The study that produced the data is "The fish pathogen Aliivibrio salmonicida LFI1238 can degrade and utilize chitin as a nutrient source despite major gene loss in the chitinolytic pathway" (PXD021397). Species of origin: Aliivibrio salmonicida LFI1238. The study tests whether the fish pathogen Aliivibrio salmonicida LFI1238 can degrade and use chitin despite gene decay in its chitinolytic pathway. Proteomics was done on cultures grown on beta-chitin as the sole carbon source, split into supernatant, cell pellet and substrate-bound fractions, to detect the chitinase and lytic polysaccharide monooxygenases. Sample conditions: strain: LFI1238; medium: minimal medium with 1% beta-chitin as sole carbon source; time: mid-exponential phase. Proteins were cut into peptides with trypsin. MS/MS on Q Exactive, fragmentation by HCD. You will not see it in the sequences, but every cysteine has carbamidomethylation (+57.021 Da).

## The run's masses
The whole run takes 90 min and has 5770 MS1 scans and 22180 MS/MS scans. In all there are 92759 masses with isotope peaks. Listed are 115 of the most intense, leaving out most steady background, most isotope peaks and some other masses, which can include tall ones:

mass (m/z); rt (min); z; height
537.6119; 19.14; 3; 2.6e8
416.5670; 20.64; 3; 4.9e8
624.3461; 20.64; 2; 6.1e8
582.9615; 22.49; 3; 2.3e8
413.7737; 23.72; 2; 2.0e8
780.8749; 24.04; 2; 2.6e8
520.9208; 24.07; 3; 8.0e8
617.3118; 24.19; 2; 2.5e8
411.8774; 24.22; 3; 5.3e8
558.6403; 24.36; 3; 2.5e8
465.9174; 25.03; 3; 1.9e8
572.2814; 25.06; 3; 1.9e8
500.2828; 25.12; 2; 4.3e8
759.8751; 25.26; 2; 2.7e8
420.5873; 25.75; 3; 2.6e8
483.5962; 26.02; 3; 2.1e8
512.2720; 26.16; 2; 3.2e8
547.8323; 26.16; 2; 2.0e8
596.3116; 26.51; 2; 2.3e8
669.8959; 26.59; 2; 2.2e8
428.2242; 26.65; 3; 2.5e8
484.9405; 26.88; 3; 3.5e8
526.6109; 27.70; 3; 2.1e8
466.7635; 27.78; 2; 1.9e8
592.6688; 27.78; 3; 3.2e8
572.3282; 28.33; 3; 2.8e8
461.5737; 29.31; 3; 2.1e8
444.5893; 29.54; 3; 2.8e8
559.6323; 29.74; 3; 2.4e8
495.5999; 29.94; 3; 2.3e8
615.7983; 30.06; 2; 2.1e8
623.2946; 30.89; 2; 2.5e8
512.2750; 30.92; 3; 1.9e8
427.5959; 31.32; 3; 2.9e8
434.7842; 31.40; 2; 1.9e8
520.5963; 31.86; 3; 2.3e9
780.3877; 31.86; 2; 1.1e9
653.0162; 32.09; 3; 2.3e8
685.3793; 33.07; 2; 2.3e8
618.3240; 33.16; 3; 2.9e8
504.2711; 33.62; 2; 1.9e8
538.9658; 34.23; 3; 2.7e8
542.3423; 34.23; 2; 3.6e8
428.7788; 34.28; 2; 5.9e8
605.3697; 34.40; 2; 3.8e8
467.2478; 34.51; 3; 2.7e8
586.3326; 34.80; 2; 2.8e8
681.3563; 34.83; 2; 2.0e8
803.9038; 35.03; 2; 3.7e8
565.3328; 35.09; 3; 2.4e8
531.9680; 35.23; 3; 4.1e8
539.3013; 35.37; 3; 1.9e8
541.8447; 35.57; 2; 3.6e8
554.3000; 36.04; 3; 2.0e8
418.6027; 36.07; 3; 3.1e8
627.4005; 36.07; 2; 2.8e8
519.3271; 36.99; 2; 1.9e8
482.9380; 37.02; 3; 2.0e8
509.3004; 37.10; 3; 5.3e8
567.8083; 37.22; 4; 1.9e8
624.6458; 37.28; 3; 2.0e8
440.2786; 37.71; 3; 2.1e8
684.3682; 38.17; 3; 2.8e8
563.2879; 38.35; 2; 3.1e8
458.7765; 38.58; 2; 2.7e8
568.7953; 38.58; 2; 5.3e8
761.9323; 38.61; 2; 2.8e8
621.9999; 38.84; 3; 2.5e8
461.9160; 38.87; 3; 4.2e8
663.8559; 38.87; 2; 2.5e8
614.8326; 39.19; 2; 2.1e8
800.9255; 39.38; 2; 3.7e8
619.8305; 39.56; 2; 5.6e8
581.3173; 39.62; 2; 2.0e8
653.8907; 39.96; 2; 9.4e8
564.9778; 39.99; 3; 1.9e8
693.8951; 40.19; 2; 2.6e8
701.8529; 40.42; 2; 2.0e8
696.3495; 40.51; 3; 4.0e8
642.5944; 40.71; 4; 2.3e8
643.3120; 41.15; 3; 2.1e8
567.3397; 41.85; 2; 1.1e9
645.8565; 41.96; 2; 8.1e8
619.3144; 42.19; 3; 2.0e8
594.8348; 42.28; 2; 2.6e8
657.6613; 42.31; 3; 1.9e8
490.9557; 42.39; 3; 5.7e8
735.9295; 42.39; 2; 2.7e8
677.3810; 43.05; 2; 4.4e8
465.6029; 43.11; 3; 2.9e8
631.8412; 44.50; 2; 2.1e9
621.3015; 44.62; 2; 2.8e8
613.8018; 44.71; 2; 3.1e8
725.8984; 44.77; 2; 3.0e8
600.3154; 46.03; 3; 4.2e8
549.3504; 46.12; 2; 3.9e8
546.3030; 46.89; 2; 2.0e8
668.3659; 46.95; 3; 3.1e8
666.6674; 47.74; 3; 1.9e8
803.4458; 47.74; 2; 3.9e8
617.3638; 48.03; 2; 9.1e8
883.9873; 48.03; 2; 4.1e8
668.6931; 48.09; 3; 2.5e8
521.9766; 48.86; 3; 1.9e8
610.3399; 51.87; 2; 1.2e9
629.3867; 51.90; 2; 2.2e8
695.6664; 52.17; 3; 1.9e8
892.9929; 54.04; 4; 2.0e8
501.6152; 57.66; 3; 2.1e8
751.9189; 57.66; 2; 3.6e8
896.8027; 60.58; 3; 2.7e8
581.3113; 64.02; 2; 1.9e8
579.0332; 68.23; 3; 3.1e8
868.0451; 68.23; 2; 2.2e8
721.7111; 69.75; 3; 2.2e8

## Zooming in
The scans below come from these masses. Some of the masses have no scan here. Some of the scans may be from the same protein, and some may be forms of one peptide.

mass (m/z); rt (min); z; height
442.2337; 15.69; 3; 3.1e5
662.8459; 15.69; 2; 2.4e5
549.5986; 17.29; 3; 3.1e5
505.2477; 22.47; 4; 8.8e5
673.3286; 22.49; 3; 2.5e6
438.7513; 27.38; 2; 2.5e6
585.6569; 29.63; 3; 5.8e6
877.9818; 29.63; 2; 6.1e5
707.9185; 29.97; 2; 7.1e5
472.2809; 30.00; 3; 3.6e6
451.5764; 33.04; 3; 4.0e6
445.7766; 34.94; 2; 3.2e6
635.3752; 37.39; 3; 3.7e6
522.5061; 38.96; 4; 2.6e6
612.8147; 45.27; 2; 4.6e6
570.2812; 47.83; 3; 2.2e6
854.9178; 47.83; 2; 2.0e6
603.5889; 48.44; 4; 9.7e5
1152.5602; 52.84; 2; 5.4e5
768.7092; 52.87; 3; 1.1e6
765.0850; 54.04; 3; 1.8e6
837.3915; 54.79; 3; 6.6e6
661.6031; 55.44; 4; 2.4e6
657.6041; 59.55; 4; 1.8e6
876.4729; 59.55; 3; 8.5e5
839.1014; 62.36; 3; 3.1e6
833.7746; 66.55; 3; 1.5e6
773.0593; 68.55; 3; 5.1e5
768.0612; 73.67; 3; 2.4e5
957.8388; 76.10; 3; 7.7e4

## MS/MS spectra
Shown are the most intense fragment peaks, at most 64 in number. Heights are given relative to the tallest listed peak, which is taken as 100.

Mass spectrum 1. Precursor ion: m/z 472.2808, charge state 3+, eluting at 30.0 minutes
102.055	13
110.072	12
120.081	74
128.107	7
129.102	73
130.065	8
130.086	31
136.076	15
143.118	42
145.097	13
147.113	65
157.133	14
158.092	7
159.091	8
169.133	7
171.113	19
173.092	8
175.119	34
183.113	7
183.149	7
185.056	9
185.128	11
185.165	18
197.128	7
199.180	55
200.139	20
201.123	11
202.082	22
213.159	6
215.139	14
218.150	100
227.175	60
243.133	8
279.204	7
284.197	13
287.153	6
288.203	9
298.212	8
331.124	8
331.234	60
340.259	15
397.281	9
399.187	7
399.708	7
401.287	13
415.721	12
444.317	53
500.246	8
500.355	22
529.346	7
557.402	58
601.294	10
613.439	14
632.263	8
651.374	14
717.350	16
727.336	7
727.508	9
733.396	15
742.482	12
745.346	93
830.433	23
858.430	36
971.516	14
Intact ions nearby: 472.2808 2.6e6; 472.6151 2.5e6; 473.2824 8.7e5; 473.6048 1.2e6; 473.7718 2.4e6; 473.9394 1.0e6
Proposed peptide: IDRDTSGILLIAK, probability 0.99
What each peak is: 147.113 (y1+) | 218.150 (y2+) | 331.234 (y3+) | 444.317 (y4+) | 557.402 (y5+) | 279.204 (y5++) | 727.508 (y7+) | 651.374 (y12++) | 500.246 (b4+) | 601.294 (b5+) | 745.346 (b7+) | 858.430 (b8+) | 971.516 (b9+) | 129.102 (y1-H2O+) | 130.086 (y1-NH3+) | 200.139 (y2-H2O+) | 727.336 (b7-H2O+) | 201.123 (a2+) | 717.350 (a7+) | 830.433 (a8+) | 143.118 (int GI-CO) | 157.133 (int IA-CO) | 171.113 (int GI) | 185.128 (int IA) | 199.180 (int IL-CO) | 227.175 (int IL) | 284.197 (int GIL) | 298.212 (int LIA) | 340.259 (int ILL) | 397.281 (int GILL)

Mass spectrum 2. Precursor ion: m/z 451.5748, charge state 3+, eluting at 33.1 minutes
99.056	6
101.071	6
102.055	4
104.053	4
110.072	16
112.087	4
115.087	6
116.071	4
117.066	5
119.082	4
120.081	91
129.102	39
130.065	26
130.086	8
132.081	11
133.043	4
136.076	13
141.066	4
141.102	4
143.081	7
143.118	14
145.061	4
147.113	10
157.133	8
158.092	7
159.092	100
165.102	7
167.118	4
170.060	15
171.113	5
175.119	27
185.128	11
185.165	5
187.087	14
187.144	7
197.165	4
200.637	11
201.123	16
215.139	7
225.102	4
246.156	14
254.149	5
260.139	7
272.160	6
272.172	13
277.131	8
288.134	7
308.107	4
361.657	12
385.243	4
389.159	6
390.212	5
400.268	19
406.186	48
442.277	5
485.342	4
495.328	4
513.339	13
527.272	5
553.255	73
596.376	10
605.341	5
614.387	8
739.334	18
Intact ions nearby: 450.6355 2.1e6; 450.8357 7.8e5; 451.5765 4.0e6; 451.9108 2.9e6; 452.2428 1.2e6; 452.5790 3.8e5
Proposed peptide: KTLGLTWFCAR, probability 0.99
What each peak is: 175.119 (y1+) | 246.156 (y2+) | 406.186 (y3+) | 553.255 (y4+) | 277.131 (y4++) | 739.334 (y5+) | 513.339 (b5+) | 614.387 (b6+) | 158.092 (y1-NH3+) | 389.159 (y3-NH3+) | 361.657 (y5-NH3++) | 495.328 (b5-H2O+) | 596.376 (b6-H2O+) | 485.342 (a5+) | 143.118 (int LG-CO) | 171.113 (int LG) | 187.144 (int TL-CO) | 215.139 (int TL) | 254.149 (int TLG-H2O) | 260.139 (int TW-CO) | 272.160 (int TLG) | 288.134 (int TW) | 308.107 (int FC) | 385.243 (int TLGL) | 112.087 (immonium R-NH3) | 120.081 (immonium F) | 133.043 (immonium C(cam)) | 159.092 (immonium W)

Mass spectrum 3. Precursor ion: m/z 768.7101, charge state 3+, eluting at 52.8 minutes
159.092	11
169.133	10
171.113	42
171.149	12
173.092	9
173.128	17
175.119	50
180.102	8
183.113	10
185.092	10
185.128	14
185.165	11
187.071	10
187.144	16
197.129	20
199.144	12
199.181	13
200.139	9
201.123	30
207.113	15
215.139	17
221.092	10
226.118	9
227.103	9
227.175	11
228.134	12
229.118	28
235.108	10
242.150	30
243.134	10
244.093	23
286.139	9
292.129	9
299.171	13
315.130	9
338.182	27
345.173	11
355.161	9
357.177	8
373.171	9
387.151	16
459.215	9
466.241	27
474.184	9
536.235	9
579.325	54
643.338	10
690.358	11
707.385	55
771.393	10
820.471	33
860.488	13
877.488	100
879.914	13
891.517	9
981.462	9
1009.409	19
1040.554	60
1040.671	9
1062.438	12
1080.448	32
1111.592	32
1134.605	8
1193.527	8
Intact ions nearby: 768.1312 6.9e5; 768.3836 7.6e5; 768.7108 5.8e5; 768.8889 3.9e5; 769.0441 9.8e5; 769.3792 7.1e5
Proposed peptide: SN[Deamidated]GIYSPSSDALAYGLQLQYR, probability 0.95
What each peak is: 175.119 (y1+) | 338.182 (y2+) | 466.241 (y3+) | 579.325 (y4+) | 707.385 (y5+) | 820.471 (y6+) | 877.488 (y7+) | 1040.554 (y8+) | 1111.592 (y9+) | 373.171 (b4+) | 536.235 (b5+) | 1009.409 (b10+) | 1080.448 (b11+) | 1193.527 (b12+) | 690.358 (y5-NH3+) | 355.161 (b4-H2O+) | 1062.438 (b11-H2O+) | 171.113 (int GI) | 185.092 (int SP) | 185.128 (int AL) | 187.071 (int DA) | 207.113 (int AY-CO) | 221.092 (int YG) | 235.108 (int AY) | 242.150 (int LQ) | 286.139 (int N[Deamidated]GI) | 292.129 (int QY) | 299.171 (int GLQ) | 387.151 (int PSSD)

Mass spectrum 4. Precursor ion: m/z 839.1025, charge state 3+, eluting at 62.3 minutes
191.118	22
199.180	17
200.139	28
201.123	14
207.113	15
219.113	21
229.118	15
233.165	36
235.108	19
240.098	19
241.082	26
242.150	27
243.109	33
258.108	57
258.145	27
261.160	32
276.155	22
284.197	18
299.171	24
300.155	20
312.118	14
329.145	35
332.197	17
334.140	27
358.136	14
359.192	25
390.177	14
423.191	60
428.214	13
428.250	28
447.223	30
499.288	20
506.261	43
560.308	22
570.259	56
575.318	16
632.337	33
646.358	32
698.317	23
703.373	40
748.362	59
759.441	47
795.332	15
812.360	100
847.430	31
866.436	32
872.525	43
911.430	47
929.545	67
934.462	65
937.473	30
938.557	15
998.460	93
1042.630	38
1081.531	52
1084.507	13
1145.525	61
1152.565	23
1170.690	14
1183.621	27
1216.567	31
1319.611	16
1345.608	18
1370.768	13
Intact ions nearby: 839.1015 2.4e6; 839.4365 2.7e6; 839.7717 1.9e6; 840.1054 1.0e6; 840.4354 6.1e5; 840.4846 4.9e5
Proposed peptide: AKLDAFLLGLQEAFSVNQFM[Oxidation]EK, probability 0.99
What each peak is: 276.155 (y2+) | 423.191 (y3+) | 570.259 (y4+) | 698.317 (y5+) | 812.360 (y6+) | 911.430 (y7+) | 998.460 (y8+) | 1145.525 (y9+) | 1216.567 (y10+) | 1345.608 (y11+) | 200.139 (b2+) | 428.250 (b4+) | 499.288 (b5+) | 646.358 (b6+) | 759.441 (b7+) | 872.525 (b8+) | 929.545 (b9+) | 1042.630 (b10+) | 1170.690 (b11+) | 1370.768 (b13+) | 258.145 (y2-H2O+) | 359.192 (y3-CH4SO+) | 506.261 (y4-CH4SO+) | 748.362 (y6-CH4SO+) | 795.332 (y6-NH3+) | 847.430 (y7-CH4SO+) | 934.462 (y8-CH4SO+) | 1081.531 (y9-CH4SO+) | 1152.565 (y10-CH4SO+) | 191.118 (int AF-CO) | 201.123 (int LD-CO) | 207.113 (int FS-CO) | 219.113 (int AF) | 229.118 (int LD) | 233.165 (int FL-CO) | 235.108 (int FS) | 240.098 (int QE-H2O) | 242.150 (int LQ) | 243.109 (int NQ) | 258.108 (int QE) | 261.160 (int FL) | 284.197 (int LLG) | 299.171 (int GLQ) | 300.155 (int LDA) | 329.145 (int QEA) | 332.197 (int AFL) | 334.140 (int DAF) | 390.177 (int NQF) | 428.214 (int GLQE) | 447.223 (int LDAF)
Probable second peptide in the scan: NDGALGVITDFTDIM[Oxidation]AYAGNTAAAK [z=3] - 358.136 (b4+) | 575.318 (y6+) | 632.337 (y7+) | 703.373 (y8+) | 866.436 (y9+) | 937.473 (y10+) | 1084.507 (y11+) | 1319.611 (b13+)

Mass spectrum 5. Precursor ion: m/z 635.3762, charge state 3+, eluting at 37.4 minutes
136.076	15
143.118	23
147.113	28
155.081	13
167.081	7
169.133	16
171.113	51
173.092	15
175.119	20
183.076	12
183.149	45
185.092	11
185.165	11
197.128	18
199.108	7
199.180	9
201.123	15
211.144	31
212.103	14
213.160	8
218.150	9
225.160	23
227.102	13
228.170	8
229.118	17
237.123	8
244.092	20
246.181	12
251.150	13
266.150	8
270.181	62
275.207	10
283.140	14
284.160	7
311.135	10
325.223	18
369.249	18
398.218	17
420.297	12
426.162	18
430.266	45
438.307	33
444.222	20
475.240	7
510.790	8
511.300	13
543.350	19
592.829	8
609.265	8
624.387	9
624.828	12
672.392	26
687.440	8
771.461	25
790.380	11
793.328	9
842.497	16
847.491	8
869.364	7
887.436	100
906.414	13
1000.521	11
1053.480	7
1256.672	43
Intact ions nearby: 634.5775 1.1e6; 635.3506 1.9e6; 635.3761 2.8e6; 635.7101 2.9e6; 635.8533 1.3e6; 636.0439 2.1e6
Proposed peptide: IPPVKLPESTAVELPSVK, probability 0.99
What each peak is: 147.113 (y1+) | 246.181 (y2+) | 430.266 (y4+) | 543.350 (y5+) | 672.392 (y6+) | 771.461 (y7+) | 842.497 (y8+) | 1256.672 (y12+) | 847.491 (y16++) | 211.144 (b2+) | 228.170 (y2-H2O+) | 183.149 (a2+) | 266.150 (int PSV-H2O) | 284.160 (int PSV) | 325.223 (int PVK) | 438.307 (int PVKL)

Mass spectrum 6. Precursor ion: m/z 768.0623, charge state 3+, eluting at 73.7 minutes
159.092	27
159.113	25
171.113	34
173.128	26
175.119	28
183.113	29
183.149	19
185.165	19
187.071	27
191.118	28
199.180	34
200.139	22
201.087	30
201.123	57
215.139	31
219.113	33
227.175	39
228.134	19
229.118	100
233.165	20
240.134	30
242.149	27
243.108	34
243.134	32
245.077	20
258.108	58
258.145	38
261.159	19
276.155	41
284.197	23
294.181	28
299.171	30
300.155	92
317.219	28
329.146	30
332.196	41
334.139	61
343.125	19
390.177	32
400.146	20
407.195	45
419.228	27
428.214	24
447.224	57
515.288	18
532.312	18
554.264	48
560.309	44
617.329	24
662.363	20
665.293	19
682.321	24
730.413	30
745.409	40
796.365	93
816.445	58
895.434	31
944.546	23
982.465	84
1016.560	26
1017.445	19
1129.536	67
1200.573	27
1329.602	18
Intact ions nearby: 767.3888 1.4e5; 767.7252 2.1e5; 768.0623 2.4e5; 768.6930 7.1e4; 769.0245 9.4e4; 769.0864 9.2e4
Proposed peptide: LDAFLLGLQEAFSVNQFMEK as its M+2 isotope, probability 0.99
What each peak is: 276.155 (y2+) | 407.195 (y3+) | 554.264 (y4+) | 682.321 (y5+) | 796.365 (y6+) | 895.434 (y7+) | 982.465 (y8+) | 1129.536 (y9+) | 1200.573 (y10+) | 1329.602 (y11+) | 229.118 (b2+) | 300.155 (b3+) | 447.224 (b4+) | 560.309 (b5+) | 730.413 (b7+) | 258.145 (y2-H2O+) | 665.293 (y5-NH3+) | 390.177 (y6-NH3++) | 201.123 (a2+) | 419.228 (a4+) | 532.312 (a5+) | 171.113 (int LG) | 187.071 (int DA) | 191.118 (int AF-CO) | 199.180 (int LL-CO) | 201.087 (int EA) | 219.113 (int AF) | 227.175 (int LL) | 233.165 (int FL-CO) | 242.149 (int LQ) | 243.108 (int NQ) | 258.108 (int QE) | 261.159 (int FL) | 284.197 (int LLG) | 299.171 (int GLQ) | 329.146 (int QEA) | 332.196 (int AFL) | 334.139 (int DAF) | 428.214 (int GLQE)

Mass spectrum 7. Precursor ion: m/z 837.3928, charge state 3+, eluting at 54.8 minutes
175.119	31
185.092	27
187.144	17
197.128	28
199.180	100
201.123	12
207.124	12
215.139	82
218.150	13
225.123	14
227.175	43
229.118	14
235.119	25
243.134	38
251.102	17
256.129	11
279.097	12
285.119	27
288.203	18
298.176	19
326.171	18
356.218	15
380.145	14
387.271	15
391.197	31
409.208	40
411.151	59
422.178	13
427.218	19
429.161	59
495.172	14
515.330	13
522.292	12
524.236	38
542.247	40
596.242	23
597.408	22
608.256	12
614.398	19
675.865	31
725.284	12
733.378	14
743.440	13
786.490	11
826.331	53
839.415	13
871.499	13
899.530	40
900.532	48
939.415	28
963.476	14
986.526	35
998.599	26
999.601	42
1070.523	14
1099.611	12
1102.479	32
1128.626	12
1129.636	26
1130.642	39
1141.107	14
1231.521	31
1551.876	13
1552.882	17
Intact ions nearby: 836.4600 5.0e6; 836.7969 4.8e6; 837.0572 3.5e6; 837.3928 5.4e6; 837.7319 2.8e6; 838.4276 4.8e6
Proposed peptide: ELTTLLDYTDIEYITESSHHE as its M+1 isotope, probability 0.90
What each peak is: 285.119 (y2+) | 422.178 (y3+) | 596.242 (y5+) | 725.284 (y6+) | 826.331 (y7+) | 939.415 (y8+) | 1102.479 (y9+) | 1231.521 (y10+) | 243.134 (b2+) | 225.123 (b2-H2O+) | 326.171 (b3-H2O+) | 427.218 (b4-H2O+) | 215.139 (a2+) | 380.145 (int DYT) | 495.172 (int DYTD)

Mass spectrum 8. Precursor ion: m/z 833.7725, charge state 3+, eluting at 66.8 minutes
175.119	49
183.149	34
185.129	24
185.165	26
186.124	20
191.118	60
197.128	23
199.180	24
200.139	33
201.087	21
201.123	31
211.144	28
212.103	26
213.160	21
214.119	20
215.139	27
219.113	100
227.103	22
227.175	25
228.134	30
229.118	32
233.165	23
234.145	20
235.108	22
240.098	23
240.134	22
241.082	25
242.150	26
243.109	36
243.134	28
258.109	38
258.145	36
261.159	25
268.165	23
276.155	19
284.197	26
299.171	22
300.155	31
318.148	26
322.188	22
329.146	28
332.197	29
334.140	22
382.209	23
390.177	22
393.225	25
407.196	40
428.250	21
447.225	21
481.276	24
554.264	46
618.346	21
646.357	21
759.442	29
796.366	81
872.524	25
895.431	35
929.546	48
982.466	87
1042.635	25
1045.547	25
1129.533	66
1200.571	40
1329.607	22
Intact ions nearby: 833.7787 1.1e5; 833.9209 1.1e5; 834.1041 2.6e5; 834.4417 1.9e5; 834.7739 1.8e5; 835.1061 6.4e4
Relative to scan 4, this peptide measures about 15.99 Da lighter. Recurring here: scan 4's b2+, b4+, b6+, b7+, b8+, b9+, b10+ and y2+. Shifted by that mass: scan 4's y3+ to 407.196, y4+ to 554.264, y6+ to 796.366, y7+ to 895.431, y8+ to 982.466.
Proposed peptide: AKLDAFLLGLQEAFSVNQFMEK, probability 0.99
What each peak is: 276.155 (y2+) | 407.196 (y3+) | 554.264 (y4+) | 796.366 (y6+) | 895.431 (y7+) | 982.466 (y8+) | 1129.533 (y9+) | 1200.571 (y10+) | 1329.607 (y11+) | 200.139 (b2+) | 428.250 (b4+) | 646.357 (b6+) | 759.442 (b7+) | 872.524 (b8+) | 929.546 (b9+) | 1042.635 (b10+) | 258.145 (y2-H2O+) | 390.177 (y6-NH3++) | 481.276 (b5-H2O+) | 284.197 (int LLG) | 299.171 (int GLQ) | 300.155 (int LDA) | 329.146 (int QEA) | 332.197 (int AFL) | 334.140 (int DAF) | 447.225 (int LDAF)

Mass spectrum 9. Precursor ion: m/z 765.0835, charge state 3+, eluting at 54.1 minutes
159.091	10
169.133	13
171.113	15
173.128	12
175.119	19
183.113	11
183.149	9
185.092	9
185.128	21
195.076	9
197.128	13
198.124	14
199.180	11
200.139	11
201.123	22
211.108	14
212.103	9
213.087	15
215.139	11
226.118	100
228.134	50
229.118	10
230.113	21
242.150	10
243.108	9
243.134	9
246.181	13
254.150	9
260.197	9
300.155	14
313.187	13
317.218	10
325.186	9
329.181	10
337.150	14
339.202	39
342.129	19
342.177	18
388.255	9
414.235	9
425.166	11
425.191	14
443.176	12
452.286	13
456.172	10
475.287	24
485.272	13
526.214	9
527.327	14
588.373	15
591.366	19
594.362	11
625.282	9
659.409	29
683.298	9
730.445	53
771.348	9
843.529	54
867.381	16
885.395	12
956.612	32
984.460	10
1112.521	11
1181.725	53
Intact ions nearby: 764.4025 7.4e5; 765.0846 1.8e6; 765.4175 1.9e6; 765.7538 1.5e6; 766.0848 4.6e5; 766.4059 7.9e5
Proposed peptide: VQNPDETTVQPQIIAAISAAVK, probability 0.99
What each peak is: 246.181 (y2+) | 317.218 (y3+) | 388.255 (y4+) | 475.287 (y5+) | 588.373 (y6+) | 659.409 (y7+) | 730.445 (y8+) | 843.529 (y9+) | 956.612 (y10+) | 1181.725 (y12+) | 591.366 (y12++) | 228.134 (b2+) | 342.177 (b3+) | 683.298 (b6+) | 885.395 (b8+) | 984.460 (b9+) | 1112.521 (b10+) | 211.108 (b2-NH3+) | 867.381 (b8-H2O+) | 200.139 (a2+) | 171.113 (int AV) | 173.128 (int TV-CO) | 183.113 (int TV-H2O) | 185.092 (int PD-CO) | 185.128 (int IA) | 198.124 (int QP-CO) | 201.123 (int TV) | 212.103 (int NP) | 213.087 (int PD) | 226.118 (int QP) | 230.113 (int SAA) | 242.150 (int QI) | 243.108 (int QN) | 325.186 (int VQP) | 329.181 (int TVQ) | 339.202 (int PQI) | 342.129 (int PDE) | 443.176 (int PDET) | 452.286 (int PQII) | 456.172 (int NPDE) | 594.362 (int PQIIAA)

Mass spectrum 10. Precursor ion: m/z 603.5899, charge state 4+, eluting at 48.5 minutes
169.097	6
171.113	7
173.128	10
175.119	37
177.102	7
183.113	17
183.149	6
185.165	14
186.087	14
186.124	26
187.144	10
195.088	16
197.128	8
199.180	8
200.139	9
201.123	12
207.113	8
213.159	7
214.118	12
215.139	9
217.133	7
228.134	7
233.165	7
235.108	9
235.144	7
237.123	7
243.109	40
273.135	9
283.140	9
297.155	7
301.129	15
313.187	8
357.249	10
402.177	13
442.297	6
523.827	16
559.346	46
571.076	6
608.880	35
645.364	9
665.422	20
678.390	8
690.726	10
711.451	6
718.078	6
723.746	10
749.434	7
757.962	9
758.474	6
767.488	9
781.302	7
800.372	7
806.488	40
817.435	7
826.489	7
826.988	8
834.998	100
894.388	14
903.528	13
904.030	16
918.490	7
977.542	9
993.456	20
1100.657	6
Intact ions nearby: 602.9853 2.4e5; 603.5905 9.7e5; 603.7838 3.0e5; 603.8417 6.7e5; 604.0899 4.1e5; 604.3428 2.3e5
Proposed peptide: GGQVTYHGPGQLVAYVLINLRR, probability 0.99
What each peak is: 175.119 (y1+) | 442.297 (y7++) | 523.827 (y8++) | 559.346 (y9++) | 608.880 (y10++) | 665.422 (y11++) | 757.962 (y13++) | 806.488 (y14++) | 834.998 (y15++) | 903.528 (y16++) | 690.726 (y18+++) | 723.746 (y19+++) | 243.109 (b3+) | 800.372 (b8+) | 767.488 (y6-NH3+) | 1100.657 (y9-NH3+) | 826.489 (y15-NH3++) | 918.490 (b18-H2O++) | 171.113 (int VA) | 173.128 (int VT-CO) | 183.113 (int VT-H2O) | 185.165 (int LV-CO) | 186.087 (int GQ) | 195.088 (int HG) | 200.139 (int QV-CO) | 201.123 (int VT) | 207.113 (int AY-CO) | 213.159 (int LV) | 228.134 (int QV) | 235.108 (int AY) | 273.135 (int YH-CO) | 283.140 (int PGQ) | 301.129 (int YH) | 402.177 (int TYH) | 826.988 (y15-NH3++ iso1) | 904.030 (y16++ iso1)

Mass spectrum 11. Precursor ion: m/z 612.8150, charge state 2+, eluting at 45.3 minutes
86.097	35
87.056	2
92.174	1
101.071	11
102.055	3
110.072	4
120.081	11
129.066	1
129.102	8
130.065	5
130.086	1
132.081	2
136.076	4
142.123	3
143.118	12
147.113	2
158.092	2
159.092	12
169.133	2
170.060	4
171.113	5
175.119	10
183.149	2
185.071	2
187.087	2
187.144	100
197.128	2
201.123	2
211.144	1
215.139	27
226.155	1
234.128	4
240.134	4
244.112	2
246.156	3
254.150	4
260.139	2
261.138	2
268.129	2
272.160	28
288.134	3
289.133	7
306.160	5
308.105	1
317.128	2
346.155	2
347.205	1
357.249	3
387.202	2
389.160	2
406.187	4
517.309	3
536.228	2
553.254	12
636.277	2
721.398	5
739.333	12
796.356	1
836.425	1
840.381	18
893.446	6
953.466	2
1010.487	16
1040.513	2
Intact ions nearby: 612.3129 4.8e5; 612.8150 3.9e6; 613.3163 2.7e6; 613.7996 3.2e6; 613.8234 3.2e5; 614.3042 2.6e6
Relative to scan 2, the neutral mass is about 128.09 Da lighter. The peaks in common include that scan's y1+, y2+, y3+, y4+ and y5+.
Proposed peptide: TLGLTWFCAR, probability 0.99
What each peak is: 175.119 (y1+) | 246.156 (y2+) | 406.187 (y3+) | 553.254 (y4+) | 739.333 (y5+) | 840.381 (y6+) | 953.466 (y7+) | 1010.487 (y8+) | 215.139 (b2+) | 272.160 (b3+) | 158.092 (y1-NH3+) | 389.160 (y3-NH3+) | 536.228 (y4-NH3+) | 197.128 (b2-H2O+) | 254.150 (b3-H2O+) | 187.144 (a2+) | 143.118 (int LG-CO) | 171.113 (int LG) | 260.139 (int TW-CO) | 288.134 (int TW) | 308.105 (int FC) | 86.097 (immonium L/I) | 120.081 (immonium F) | 159.092 (immonium W)

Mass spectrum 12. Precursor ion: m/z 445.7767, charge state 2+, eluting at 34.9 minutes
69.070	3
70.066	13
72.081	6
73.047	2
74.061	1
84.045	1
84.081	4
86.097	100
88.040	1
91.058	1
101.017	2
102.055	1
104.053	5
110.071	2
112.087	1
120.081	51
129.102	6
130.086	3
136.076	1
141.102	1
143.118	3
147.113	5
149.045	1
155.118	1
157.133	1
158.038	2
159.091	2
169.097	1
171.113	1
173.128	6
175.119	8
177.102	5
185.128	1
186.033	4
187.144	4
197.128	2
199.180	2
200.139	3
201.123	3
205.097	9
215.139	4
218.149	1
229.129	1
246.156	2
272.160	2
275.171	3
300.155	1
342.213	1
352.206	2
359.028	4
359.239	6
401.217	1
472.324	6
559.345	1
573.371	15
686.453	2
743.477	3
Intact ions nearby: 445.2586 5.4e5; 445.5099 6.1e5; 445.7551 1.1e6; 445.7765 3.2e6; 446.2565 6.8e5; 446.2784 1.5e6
Proposed peptide: FGITIIAR, probability 0.99
What each peak is: 175.119 (y1+) | 246.156 (y2+) | 359.239 (y3+) | 472.324 (y4+) | 573.371 (y5+) | 686.453 (y6+) | 743.477 (y7+) | 205.097 (b2+) | 229.129 (y2-NH3+) | 342.213 (y3-NH3+) | 401.217 (b4-H2O+) | 177.102 (a2+) | 143.118 (int GI-CO) | 157.133 (int IA-CO) | 171.113 (int GI) | 185.128 (int IA) | 187.144 (int IT-CO) | 197.128 (int IT-H2O) | 215.139 (int IT) | 272.160 (int GIT) | 74.061 (immonium T) | 86.097 (immonium L/I) | 112.087 (immonium R-NH3) | 120.081 (immonium F)

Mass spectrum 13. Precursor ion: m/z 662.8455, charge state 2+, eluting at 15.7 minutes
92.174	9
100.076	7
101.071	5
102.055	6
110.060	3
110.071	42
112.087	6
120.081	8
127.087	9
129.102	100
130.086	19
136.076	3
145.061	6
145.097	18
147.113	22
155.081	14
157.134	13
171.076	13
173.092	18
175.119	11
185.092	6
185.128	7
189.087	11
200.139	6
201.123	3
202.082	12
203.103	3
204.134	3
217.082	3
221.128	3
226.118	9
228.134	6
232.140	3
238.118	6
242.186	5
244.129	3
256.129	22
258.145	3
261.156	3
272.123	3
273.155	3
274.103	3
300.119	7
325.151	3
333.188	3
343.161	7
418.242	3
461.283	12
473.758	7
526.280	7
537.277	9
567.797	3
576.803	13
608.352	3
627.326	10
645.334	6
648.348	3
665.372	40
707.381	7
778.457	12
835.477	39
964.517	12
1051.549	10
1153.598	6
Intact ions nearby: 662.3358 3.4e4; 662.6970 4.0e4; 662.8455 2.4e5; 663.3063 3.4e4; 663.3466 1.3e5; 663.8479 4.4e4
Proposed peptide: ATTSEGLGFTGRK, probability 0.99
What each peak is: 147.113 (y1+) | 461.283 (y4+) | 608.352 (y5+) | 665.372 (y6+) | 333.188 (y6++) | 778.457 (y7+) | 835.477 (y8+) | 418.242 (y8++) | 964.517 (y9+) | 1051.549 (y10+) | 526.280 (y10++) | 576.803 (y11++) | 627.326 (y12++) | 173.092 (b2+) | 129.102 (y1-H2O+) | 130.086 (y1-NH3+) | 648.348 (y6-NH3+) | 473.758 (y9-H2O++) | 567.797 (y11-H2O++) | 155.081 (b2-H2O+) | 256.129 (b3-H2O+) | 343.161 (b4-H2O+) | 145.097 (a2+) | 171.076 (int TS-H2O) | 185.092 (int TT-H2O) | 189.087 (int TS) | 203.103 (int TT) | 217.082 (int SE) | 228.134 (int GLG) | 274.103 (int SEG) | 102.055 (immonium E) | 112.087 (immonium R-NH3) | 120.081 (immonium F)

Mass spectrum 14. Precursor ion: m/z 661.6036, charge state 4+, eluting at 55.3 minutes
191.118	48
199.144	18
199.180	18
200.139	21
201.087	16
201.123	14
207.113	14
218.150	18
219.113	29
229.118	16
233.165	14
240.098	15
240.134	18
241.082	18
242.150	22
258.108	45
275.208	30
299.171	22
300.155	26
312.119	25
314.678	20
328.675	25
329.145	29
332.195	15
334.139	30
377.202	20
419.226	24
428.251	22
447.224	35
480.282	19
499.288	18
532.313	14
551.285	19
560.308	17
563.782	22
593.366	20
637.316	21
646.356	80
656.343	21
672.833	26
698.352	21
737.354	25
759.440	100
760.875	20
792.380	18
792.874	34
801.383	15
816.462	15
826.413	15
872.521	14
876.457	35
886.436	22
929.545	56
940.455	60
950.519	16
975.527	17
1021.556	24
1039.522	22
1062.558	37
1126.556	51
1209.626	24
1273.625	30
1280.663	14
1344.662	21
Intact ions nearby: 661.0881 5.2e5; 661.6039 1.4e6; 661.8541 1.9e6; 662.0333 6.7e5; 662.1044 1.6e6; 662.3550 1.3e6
Against scan 4, the neutral mass is about 128.10 Da heavier. Shared peaks include scan 4's b2+, b4+, b5+, b6+, b7+, b8+ and b9+. Moved by the same mass: that scan's y3+ to 551.285 (y4+ here), y4+ to 698.352 (y5+ here), y5+ to 826.413 (y6+ here), y6+ to 940.455 (y7+ here), y7+ to 1039.522 (y8+ here).
Proposed peptide: AKLDAFLLGLQEAFSVNQFM[Oxidation]EKK, probability 0.99
What each peak is: 275.208 (y2+) | 551.285 (y4+) | 698.352 (y5+) | 826.413 (y6+) | 940.455 (y7+) | 1039.522 (y8+) | 1126.556 (y9+) | 563.782 (y9++) | 1273.625 (y10+) | 637.316 (y10++) | 1344.662 (y11+) | 672.833 (y11++) | 737.354 (y12++) | 801.383 (y13++) | 886.436 (y15++) | 200.139 (b2+) | 428.251 (b4+) | 499.288 (b5+) | 646.356 (b6+) | 759.440 (b7+) | 872.521 (b8+) | 929.545 (b9+) | 876.457 (y7-CH4SO+) | 975.527 (y8-CH4SO+) | 1062.558 (y9-CH4SO+) | 1209.626 (y10-CH4SO+) | 1280.663 (y11-CH4SO+) | 792.380 (y13-H2O++) | 792.874 (y13-NH3++) | 314.678 (b6-H2O++) | 191.118 (int AF-CO) | 201.087 (int EA) | 201.123 (int LD-CO) | 219.113 (int AF) | 229.118 (int LD) | 240.098 (int QE-H2O) | 242.150 (int LQ) | 258.108 (int QE) | 299.171 (int GLQ) | 300.155 (int LDA) | 329.145 (int QEA) | 332.195 (int AFL) | 334.139 (int DAF) | 447.224 (int LDAF)
Probable second peptide in the scan: VVLCSPPPIADEILYVAK [z=3] - 199.144 (b2+) | 218.150 (y2+) | 480.282 (y4+) | 593.366 (y5+) | 656.343 (b6+) | 950.519 (y8+) | 1021.556 (y9+)

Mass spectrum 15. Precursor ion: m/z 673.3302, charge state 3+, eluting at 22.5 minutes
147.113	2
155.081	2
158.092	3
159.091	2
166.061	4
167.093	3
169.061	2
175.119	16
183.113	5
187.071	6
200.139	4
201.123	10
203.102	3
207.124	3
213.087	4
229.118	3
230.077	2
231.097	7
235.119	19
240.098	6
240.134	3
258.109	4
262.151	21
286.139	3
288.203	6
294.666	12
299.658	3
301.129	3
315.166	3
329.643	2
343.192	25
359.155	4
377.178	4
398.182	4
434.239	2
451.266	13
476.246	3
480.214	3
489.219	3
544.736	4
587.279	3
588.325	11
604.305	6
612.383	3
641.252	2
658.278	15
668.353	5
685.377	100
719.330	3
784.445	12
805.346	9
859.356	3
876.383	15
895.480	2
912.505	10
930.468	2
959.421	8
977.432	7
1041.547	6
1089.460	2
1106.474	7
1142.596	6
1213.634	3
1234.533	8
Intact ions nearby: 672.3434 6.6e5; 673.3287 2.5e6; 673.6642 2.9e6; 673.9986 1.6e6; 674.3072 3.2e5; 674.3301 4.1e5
Proposed peptide: KADNNDFATEQVPHYLR, probability 0.99
What each peak is: 175.119 (y1+) | 288.203 (y2+) | 451.266 (y3+) | 588.325 (y4+) | 294.666 (y4++) | 685.377 (y5+) | 343.192 (y5++) | 784.445 (y6+) | 912.505 (y7+) | 1041.547 (y8+) | 1142.596 (y9+) | 1213.634 (y10+) | 200.139 (b2+) | 315.166 (b3+) | 658.278 (b6+) | 329.643 (b6++) | 805.346 (b7+) | 876.383 (b8+) | 977.432 (b9+) | 489.219 (b9++) | 1106.474 (b10+) | 1234.533 (b11+) | 158.092 (y1-NH3+) | 434.239 (y3-NH3+) | 668.353 (y5-NH3+) | 895.480 (y7-NH3+) | 183.113 (b2-NH3+) | 641.252 (b6-NH3+) | 859.356 (b8-NH3+) | 959.421 (b9-H2O+) | 480.214 (b9-H2O++) | 544.736 (b10-H2O++) | 187.071 (int AD) | 203.102 (int TE-CO) | 207.124 (int PH-CO) | 213.087 (int TE-H2O) | 230.077 (int DN) | 231.097 (int TE) | 235.119 (int PH) | 240.098 (int EQ-H2O) | 258.109 (int EQ) | 301.129 (int HY) | 359.155 (int TEQ) | 398.182 (int PHY)

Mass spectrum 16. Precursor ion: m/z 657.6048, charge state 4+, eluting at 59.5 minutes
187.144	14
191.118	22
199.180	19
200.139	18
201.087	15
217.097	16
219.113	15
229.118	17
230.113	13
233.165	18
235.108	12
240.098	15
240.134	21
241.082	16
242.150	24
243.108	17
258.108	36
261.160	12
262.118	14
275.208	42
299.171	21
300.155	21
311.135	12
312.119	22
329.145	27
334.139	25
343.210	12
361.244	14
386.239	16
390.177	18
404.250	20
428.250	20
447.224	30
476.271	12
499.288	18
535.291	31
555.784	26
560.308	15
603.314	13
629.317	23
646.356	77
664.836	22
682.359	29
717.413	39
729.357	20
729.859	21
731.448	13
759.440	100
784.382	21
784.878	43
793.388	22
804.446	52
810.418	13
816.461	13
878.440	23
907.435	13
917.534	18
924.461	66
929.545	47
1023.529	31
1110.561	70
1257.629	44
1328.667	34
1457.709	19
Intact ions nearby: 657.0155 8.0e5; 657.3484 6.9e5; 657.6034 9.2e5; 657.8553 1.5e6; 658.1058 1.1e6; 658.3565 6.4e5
Relative to scan 14, the neutral mass is about 16.00 Da lighter. The peaks in common include that scan's b2+, b4+, b5+, b6+, b7+, b9+ and y2+. Moved by the same mass: scan 14's y4+ to 535.291, y5+ to 682.359, y6+ to 810.418, y7+ to 924.461, y8+ to 1023.529.
Proposed peptide: AKLDAFLLGLQEAFSVNQFMEKK, probability 0.99
What each peak is: 275.208 (y2+) | 404.250 (y3+) | 535.291 (y4+) | 682.359 (y5+) | 810.418 (y6+) | 924.461 (y7+) | 1023.529 (y8+) | 1110.561 (y9+) | 555.784 (y9++) | 1257.629 (y10+) | 629.317 (y10++) | 1328.667 (y11+) | 664.836 (y11++) | 1457.709 (y12+) | 729.357 (y12++) | 793.388 (y13++) | 878.440 (y15++) | 200.139 (b2+) | 428.250 (b4+) | 499.288 (b5+) | 646.356 (b6+) | 759.440 (b7+) | 929.545 (b9+) | 386.239 (y3-H2O+) | 907.435 (y7-NH3+) | 784.382 (y13-H2O++) | 784.878 (y13-NH3++) | 731.448 (a7+) | 191.118 (int AF-CO) | 201.087 (int EA) | 217.097 (int FS-H2O) | 219.113 (int AF) | 229.118 (int LD) | 230.113 (int QE-CO) | 233.165 (int FL-CO) | 235.108 (int FS) | 240.098 (int QE-H2O) | 242.150 (int LQ) | 243.108 (int NQ) | 258.108 (int QE) | 261.160 (int FL) | 299.171 (int GLQ) | 300.155 (int LDA) | 311.135 (int QEA-H2O) | 329.145 (int QEA) | 334.139 (int DAF) | 390.177 (int NQF) | 447.224 (int LDAF) | 729.859 (y12++ iso1)

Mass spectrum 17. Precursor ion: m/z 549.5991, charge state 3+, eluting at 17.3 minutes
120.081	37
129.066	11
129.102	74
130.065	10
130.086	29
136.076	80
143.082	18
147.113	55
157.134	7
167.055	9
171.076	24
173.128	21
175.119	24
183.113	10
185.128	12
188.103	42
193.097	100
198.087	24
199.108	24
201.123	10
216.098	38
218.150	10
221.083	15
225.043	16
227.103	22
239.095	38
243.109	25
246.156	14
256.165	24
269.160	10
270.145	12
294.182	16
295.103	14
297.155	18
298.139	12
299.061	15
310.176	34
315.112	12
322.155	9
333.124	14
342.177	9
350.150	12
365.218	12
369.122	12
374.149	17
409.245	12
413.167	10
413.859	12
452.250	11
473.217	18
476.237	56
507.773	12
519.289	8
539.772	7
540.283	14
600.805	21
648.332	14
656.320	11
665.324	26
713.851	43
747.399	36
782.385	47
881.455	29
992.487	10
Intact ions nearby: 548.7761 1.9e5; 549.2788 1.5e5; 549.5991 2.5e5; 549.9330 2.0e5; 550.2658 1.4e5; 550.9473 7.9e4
Proposed peptide: GYPEADKYRDFSAK, probability 0.98
What each peak is: 147.113 (y1+) | 218.150 (y2+) | 452.250 (y4+) | 507.773 (y8++) | 600.805 (y10++) | 665.324 (y11++) | 713.851 (y12++) | 476.237 (y12+++) | 129.102 (y1-H2O+) | 130.086 (y1-NH3+) | 201.123 (y2-NH3+) | 656.320 (y11-H2O++) | 193.097 (a2+) | 298.139 (int PEA) | 413.167 (int PEAD) | 120.081 (immonium F) | 136.076 (immonium Y)

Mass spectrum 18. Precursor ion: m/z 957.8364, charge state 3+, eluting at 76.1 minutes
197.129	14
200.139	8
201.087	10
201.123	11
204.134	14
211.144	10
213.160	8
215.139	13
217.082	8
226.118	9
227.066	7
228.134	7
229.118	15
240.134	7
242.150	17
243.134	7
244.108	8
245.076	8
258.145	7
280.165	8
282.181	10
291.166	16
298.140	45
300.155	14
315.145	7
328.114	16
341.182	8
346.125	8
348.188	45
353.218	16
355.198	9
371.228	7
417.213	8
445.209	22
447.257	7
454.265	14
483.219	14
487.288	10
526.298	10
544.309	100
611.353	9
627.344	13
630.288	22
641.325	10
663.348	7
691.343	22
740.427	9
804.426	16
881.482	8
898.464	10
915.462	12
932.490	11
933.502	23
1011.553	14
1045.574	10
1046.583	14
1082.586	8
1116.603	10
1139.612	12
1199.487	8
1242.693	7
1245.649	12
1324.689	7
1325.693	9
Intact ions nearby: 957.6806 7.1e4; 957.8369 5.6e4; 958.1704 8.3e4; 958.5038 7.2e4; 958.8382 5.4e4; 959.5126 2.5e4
Proposed peptide: unassigned

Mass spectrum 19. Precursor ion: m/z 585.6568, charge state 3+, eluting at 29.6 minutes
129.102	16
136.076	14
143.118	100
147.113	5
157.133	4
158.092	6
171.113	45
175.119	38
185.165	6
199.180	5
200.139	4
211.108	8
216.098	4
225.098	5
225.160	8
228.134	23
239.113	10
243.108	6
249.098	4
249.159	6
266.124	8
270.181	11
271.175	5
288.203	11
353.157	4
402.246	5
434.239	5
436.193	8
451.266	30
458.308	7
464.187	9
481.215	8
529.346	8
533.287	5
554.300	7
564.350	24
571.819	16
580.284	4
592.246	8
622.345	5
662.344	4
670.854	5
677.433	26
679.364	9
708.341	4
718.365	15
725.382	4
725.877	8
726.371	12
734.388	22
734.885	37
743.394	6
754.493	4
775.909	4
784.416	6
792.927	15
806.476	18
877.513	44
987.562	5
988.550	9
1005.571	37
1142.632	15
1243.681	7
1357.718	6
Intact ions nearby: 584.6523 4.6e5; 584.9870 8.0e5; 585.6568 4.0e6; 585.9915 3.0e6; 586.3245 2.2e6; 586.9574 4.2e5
Proposed peptide: GLVQNTHQAELLYIR, probability 0.99
What each peak is: 175.119 (y1+) | 288.203 (y2+) | 451.266 (y3+) | 564.350 (y4+) | 677.433 (y5+) | 806.476 (y6+) | 877.513 (y7+) | 1005.571 (y8+) | 1142.632 (y9+) | 571.819 (y9++) | 1243.681 (y10+) | 622.345 (y10++) | 1357.718 (y11+) | 679.364 (y11++) | 743.394 (y12++) | 792.927 (y13++) | 171.113 (b2+) | 270.181 (b3+) | 734.388 (b13++) | 158.092 (y1-NH3+) | 271.175 (y2-NH3+) | 434.239 (y3-NH3+) | 987.562 (y8-H2O+) | 988.550 (y8-NH3+) | 670.854 (y11-NH3++) | 734.885 (y12-NH3++) | 784.416 (y13-NH3++) | 725.382 (b13-H2O++) | 143.118 (a2+) | 200.139 (int VQ-CO) | 216.098 (int NT) | 228.134 (int VQ) | 239.113 (int TH) | 243.108 (int QN) | 266.124 (int HQ) | 353.157 (int NTH) | 481.215 (int QNTH) | 136.076 (immonium Y)

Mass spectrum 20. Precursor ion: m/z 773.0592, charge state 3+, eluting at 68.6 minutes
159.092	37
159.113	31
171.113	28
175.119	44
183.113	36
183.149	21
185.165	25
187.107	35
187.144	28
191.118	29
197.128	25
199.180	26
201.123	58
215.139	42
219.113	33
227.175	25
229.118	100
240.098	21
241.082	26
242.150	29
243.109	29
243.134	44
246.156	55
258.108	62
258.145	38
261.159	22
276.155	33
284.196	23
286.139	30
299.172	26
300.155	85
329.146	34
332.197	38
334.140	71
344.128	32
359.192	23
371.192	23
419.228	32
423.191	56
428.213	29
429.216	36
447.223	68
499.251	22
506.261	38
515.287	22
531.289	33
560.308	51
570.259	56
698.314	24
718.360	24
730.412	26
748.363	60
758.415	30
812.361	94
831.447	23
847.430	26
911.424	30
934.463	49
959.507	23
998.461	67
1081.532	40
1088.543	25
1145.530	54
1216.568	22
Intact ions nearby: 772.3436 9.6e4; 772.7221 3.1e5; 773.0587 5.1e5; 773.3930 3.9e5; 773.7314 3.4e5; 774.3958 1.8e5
Proposed peptide: LDAFLLGLQEAFSVNQFM[Oxidation]EK as its M+1 isotope, probability 0.99
What each peak is: 276.155 (y2+) | 423.191 (y3+) | 570.259 (y4+) | 698.314 (y5+) | 812.361 (y6+) | 911.424 (y7+) | 998.461 (y8+) | 1145.530 (y9+) | 1216.568 (y10+) | 229.118 (b2+) | 300.155 (b3+) | 447.223 (b4+) | 560.308 (b5+) | 730.412 (b7+) | 258.145 (y2-H2O+) | 359.192 (y3-CH4SO+) | 506.261 (y4-CH4SO+) | 748.363 (y6-CH4SO+) | 847.430 (y7-CH4SO+) | 934.463 (y8-CH4SO+) | 1081.532 (y9-CH4SO+) | 429.216 (b4-H2O+) | 201.123 (a2+) | 419.228 (a4+) | 284.196 (int LLG) | 299.172 (int GLQ) | 329.146 (int QEA) | 332.197 (int AFL) | 334.140 (int DAF) | 371.192 (int LQE) | 428.213 (int GLQE)

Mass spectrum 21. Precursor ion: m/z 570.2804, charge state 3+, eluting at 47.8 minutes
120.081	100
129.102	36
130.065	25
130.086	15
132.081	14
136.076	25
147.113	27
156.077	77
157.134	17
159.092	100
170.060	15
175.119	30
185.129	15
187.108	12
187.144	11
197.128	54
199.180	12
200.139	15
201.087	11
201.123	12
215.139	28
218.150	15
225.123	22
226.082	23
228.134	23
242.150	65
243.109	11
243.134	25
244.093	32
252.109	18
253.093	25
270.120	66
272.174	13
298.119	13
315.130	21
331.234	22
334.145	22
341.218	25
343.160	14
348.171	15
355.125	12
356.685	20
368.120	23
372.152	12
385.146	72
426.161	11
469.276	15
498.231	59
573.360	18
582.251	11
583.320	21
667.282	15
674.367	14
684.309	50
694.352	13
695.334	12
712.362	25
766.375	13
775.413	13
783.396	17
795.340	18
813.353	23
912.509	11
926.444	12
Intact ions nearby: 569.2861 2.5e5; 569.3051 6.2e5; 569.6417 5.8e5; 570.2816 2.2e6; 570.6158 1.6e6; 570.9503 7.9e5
Proposed peptide: IQVQNEALEWLDNH, probability 0.99
What each peak is: 156.077 (y1+) | 270.120 (y2+) | 385.146 (y3+) | 498.231 (y4+) | 684.309 (y5+) | 813.353 (y6+) | 926.444 (y7+) | 242.150 (b2+) | 341.218 (b3+) | 469.276 (b4+) | 583.320 (b5+) | 712.362 (b6+) | 783.396 (b7+) | 252.109 (y2-H2O+) | 253.093 (y2-NH3+) | 368.120 (y3-NH3+) | 667.282 (y5-NH3+) | 334.145 (y5-NH3++) | 795.340 (y6-H2O+) | 225.123 (b2-NH3+) | 694.352 (b6-H2O+) | 695.334 (b6-NH3+) | 766.375 (b7-NH3+) | 157.134 (int AL-CO) | 185.129 (int AL) | 200.139 (int QV-CO) | 201.087 (int EA) | 215.139 (int LE-CO) | 226.082 (int NE-H2O) | 228.134 (int QV) | 243.109 (int QN) | 243.134 (int LE) | 244.093 (int NE) | 315.130 (int NEA) | 343.160 (int LDN) | 372.152 (int QNE) | 159.092 (immonium W)

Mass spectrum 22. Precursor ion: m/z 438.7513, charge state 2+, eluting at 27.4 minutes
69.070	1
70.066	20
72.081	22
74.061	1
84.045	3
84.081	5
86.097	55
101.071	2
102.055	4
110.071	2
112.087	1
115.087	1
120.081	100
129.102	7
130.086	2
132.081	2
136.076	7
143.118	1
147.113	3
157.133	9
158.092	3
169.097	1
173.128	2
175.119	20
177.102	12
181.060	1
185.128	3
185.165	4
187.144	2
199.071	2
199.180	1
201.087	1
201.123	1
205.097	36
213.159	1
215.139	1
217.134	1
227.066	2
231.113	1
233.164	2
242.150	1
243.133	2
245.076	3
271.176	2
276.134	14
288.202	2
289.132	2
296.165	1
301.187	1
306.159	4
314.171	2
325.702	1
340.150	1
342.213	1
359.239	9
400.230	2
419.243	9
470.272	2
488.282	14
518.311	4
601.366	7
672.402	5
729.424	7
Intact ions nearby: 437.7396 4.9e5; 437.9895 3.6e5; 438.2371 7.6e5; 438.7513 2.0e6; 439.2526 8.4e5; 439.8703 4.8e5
Proposed peptide: FGAIEALR, probability 0.99
What each peak is: 175.119 (y1+) | 288.202 (y2+) | 359.239 (y3+) | 488.282 (y4+) | 601.366 (y5+) | 301.187 (y5++) | 672.402 (y6+) | 729.424 (y7+) | 205.097 (b2+) | 276.134 (b3+) | 158.092 (y1-NH3+) | 271.176 (y2-NH3+) | 342.213 (y3-NH3+) | 470.272 (y4-H2O+) | 177.102 (a2+) | 157.133 (int AI-CO) | 185.128 (int AI) | 201.087 (int EA) | 215.139 (int IE-CO) | 242.150 (int GAI) | 243.133 (int IE) | 314.171 (int AIE) | 84.045 (immonium E-H2O) | 86.097 (immonium L/I) | 102.055 (immonium E) | 112.087 (immonium R-NH3) | 120.081 (immonium F)

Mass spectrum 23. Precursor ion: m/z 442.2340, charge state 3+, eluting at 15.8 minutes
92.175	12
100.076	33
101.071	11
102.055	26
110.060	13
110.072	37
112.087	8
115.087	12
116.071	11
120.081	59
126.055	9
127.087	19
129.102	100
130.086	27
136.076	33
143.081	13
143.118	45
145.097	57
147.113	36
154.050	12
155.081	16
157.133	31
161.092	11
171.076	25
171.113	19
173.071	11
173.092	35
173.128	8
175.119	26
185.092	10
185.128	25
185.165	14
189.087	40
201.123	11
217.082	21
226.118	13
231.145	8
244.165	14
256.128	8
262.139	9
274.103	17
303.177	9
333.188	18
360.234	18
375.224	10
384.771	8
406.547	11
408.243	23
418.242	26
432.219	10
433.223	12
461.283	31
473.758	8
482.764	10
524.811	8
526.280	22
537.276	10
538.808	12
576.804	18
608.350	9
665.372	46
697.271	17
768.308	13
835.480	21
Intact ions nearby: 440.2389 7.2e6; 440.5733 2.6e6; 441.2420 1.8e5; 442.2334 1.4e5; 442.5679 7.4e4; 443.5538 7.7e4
Same neutral mass as scan 13, at another charge and at about the same time. The peaks in common include that scan's y4+, y5+, y6+, y6++, y8+, y8++, y10++ and y11++.
Proposed peptide: ATTSEGLGFTGRK, probability 0.99
What each peak is: 147.113 (y1+) | 360.234 (y3+) | 461.283 (y4+) | 231.145 (y4++) | 608.350 (y5+) | 665.372 (y6+) | 333.188 (y6++) | 835.480 (y8+) | 418.242 (y8++) | 482.764 (y9++) | 526.280 (y10++) | 576.804 (y11++) | 173.092 (b2+) | 129.102 (y1-H2O+) | 130.086 (y1-NH3+) | 473.758 (y9-H2O++) | 155.081 (b2-H2O+) | 256.128 (b3-H2O+) | 145.097 (a2+) | 274.103 (int SEG) | 102.055 (immonium E) | 112.087 (immonium R-NH3) | 120.081 (immonium F)

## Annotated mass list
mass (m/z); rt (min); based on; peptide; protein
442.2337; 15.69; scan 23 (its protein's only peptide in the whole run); ATTSEGLGFTGRK; ispF (rests on one peptide)
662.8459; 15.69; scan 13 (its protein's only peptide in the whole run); ATTSEGLGFTGRK; ispF (rests on one peptide)
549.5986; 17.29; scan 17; GYPEADKYRDFSAK; Multiprotein complex assembly protein (B6EHS0)
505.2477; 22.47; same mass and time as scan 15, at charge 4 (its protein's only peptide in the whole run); KADNNDFATEQVPHYLR; Exported protein (B6EN49) (rests on one peptide)
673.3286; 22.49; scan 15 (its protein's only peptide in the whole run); KADNNDFATEQVPHYLR; Exported protein (B6EN49) (rests on one peptide)
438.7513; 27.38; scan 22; FGAIEALR; rluC
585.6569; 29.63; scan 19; GLVQNTHQAELLYIR; Multiprotein complex assembly protein (B6EHS0)
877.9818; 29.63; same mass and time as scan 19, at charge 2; GLVQNTHQAELLYIR; Multiprotein complex assembly protein (B6EHS0)
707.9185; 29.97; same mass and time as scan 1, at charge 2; IDRDTSGILLIAK; rluC
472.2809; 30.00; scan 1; IDRDTSGILLIAK; rluC
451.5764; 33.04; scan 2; KTLGLTWFCAR; Exported protein (B6ESZ0)
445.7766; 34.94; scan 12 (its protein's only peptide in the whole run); FGITIIAR; fdhD (rests on one peptide)
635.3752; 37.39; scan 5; IPPVKLPESTAVELPSVK; rluC
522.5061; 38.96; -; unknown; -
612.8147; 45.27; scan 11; TLGLTWFCAR; Exported protein (B6ESZ0)
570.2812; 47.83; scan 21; IQVQNEALEWLDNH; Multiprotein complex assembly protein (B6EHS0)
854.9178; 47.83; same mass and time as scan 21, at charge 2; IQVQNEALEWLDNH; Multiprotein complex assembly protein (B6EHS0)
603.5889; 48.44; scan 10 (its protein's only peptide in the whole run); GGQVTYHGPGQLVAYVLINLRR; lipB (rests on one peptide)
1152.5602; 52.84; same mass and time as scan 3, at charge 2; SN[Deamidated]GIYSPSSDALAYGLQLQYR; Exported protein (B6ESZ0)
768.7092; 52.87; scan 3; SN[Deamidated]GIYSPSSDALAYGLQLQYR; Exported protein (B6ESZ0)
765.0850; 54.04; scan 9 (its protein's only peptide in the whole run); VQNPDETTVQPQIIAAISAAVK; oadG (rests on one peptide)
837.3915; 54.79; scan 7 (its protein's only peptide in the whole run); ELTTLLDYTDIEYITESSHHE as its M+1 isotope; lipB (rests on one peptide)
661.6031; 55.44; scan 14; AKLDAFLLGLQEAFSVNQFM[Oxidation]EKK; Exported protein (B6ESZ0)
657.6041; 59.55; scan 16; AKLDAFLLGLQEAFSVNQFMEKK; Exported protein (B6ESZ0)
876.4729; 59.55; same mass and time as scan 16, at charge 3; AKLDAFLLGLQEAFSVNQFMEKK; Exported protein (B6ESZ0)
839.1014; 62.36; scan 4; AKLDAFLLGLQEAFSVNQFM[Oxidation]EK; Exported protein (B6ESZ0)
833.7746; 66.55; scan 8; AKLDAFLLGLQEAFSVNQFMEK; Exported protein (B6ESZ0)
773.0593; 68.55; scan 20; LDAFLLGLQEAFSVNQFM[Oxidation]EK as its M+1 isotope; Exported protein (B6ESZ0)
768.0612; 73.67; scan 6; LDAFLLGLQEAFSVNQFMEK as its M+2 isotope; Exported protein (B6ESZ0)
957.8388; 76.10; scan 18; unknown; -

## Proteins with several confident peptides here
- Scans 1, 5 and 22: 3 peptides of Pseudouridine synthase (rluC, B6EIZ3). These scans cover residues 68-85, 122-129 and 144-156 of its 315 residues.
- Scans 2, 3, 4, 6, 8, 11, 14, 16 and 20: 6 peptides of Exported protein (VSAL_p840_19, B6ESZ0). These scans cover residues 69-101 and 131-151 of its 165 residues.
- Scans 7 and 10: 2 peptides of Octanoyltransferase (lipB, B6EIF4). These scans cover residues 74-95 and 208-228 of its 228 residues.
- Scans 17, 19 and 21: 3 peptides of Multiprotein complex assembly protein (VSAL_I2048, B6EHS0). These scans cover residues 140-154, 195-208 and 216-229 of its 229 residues.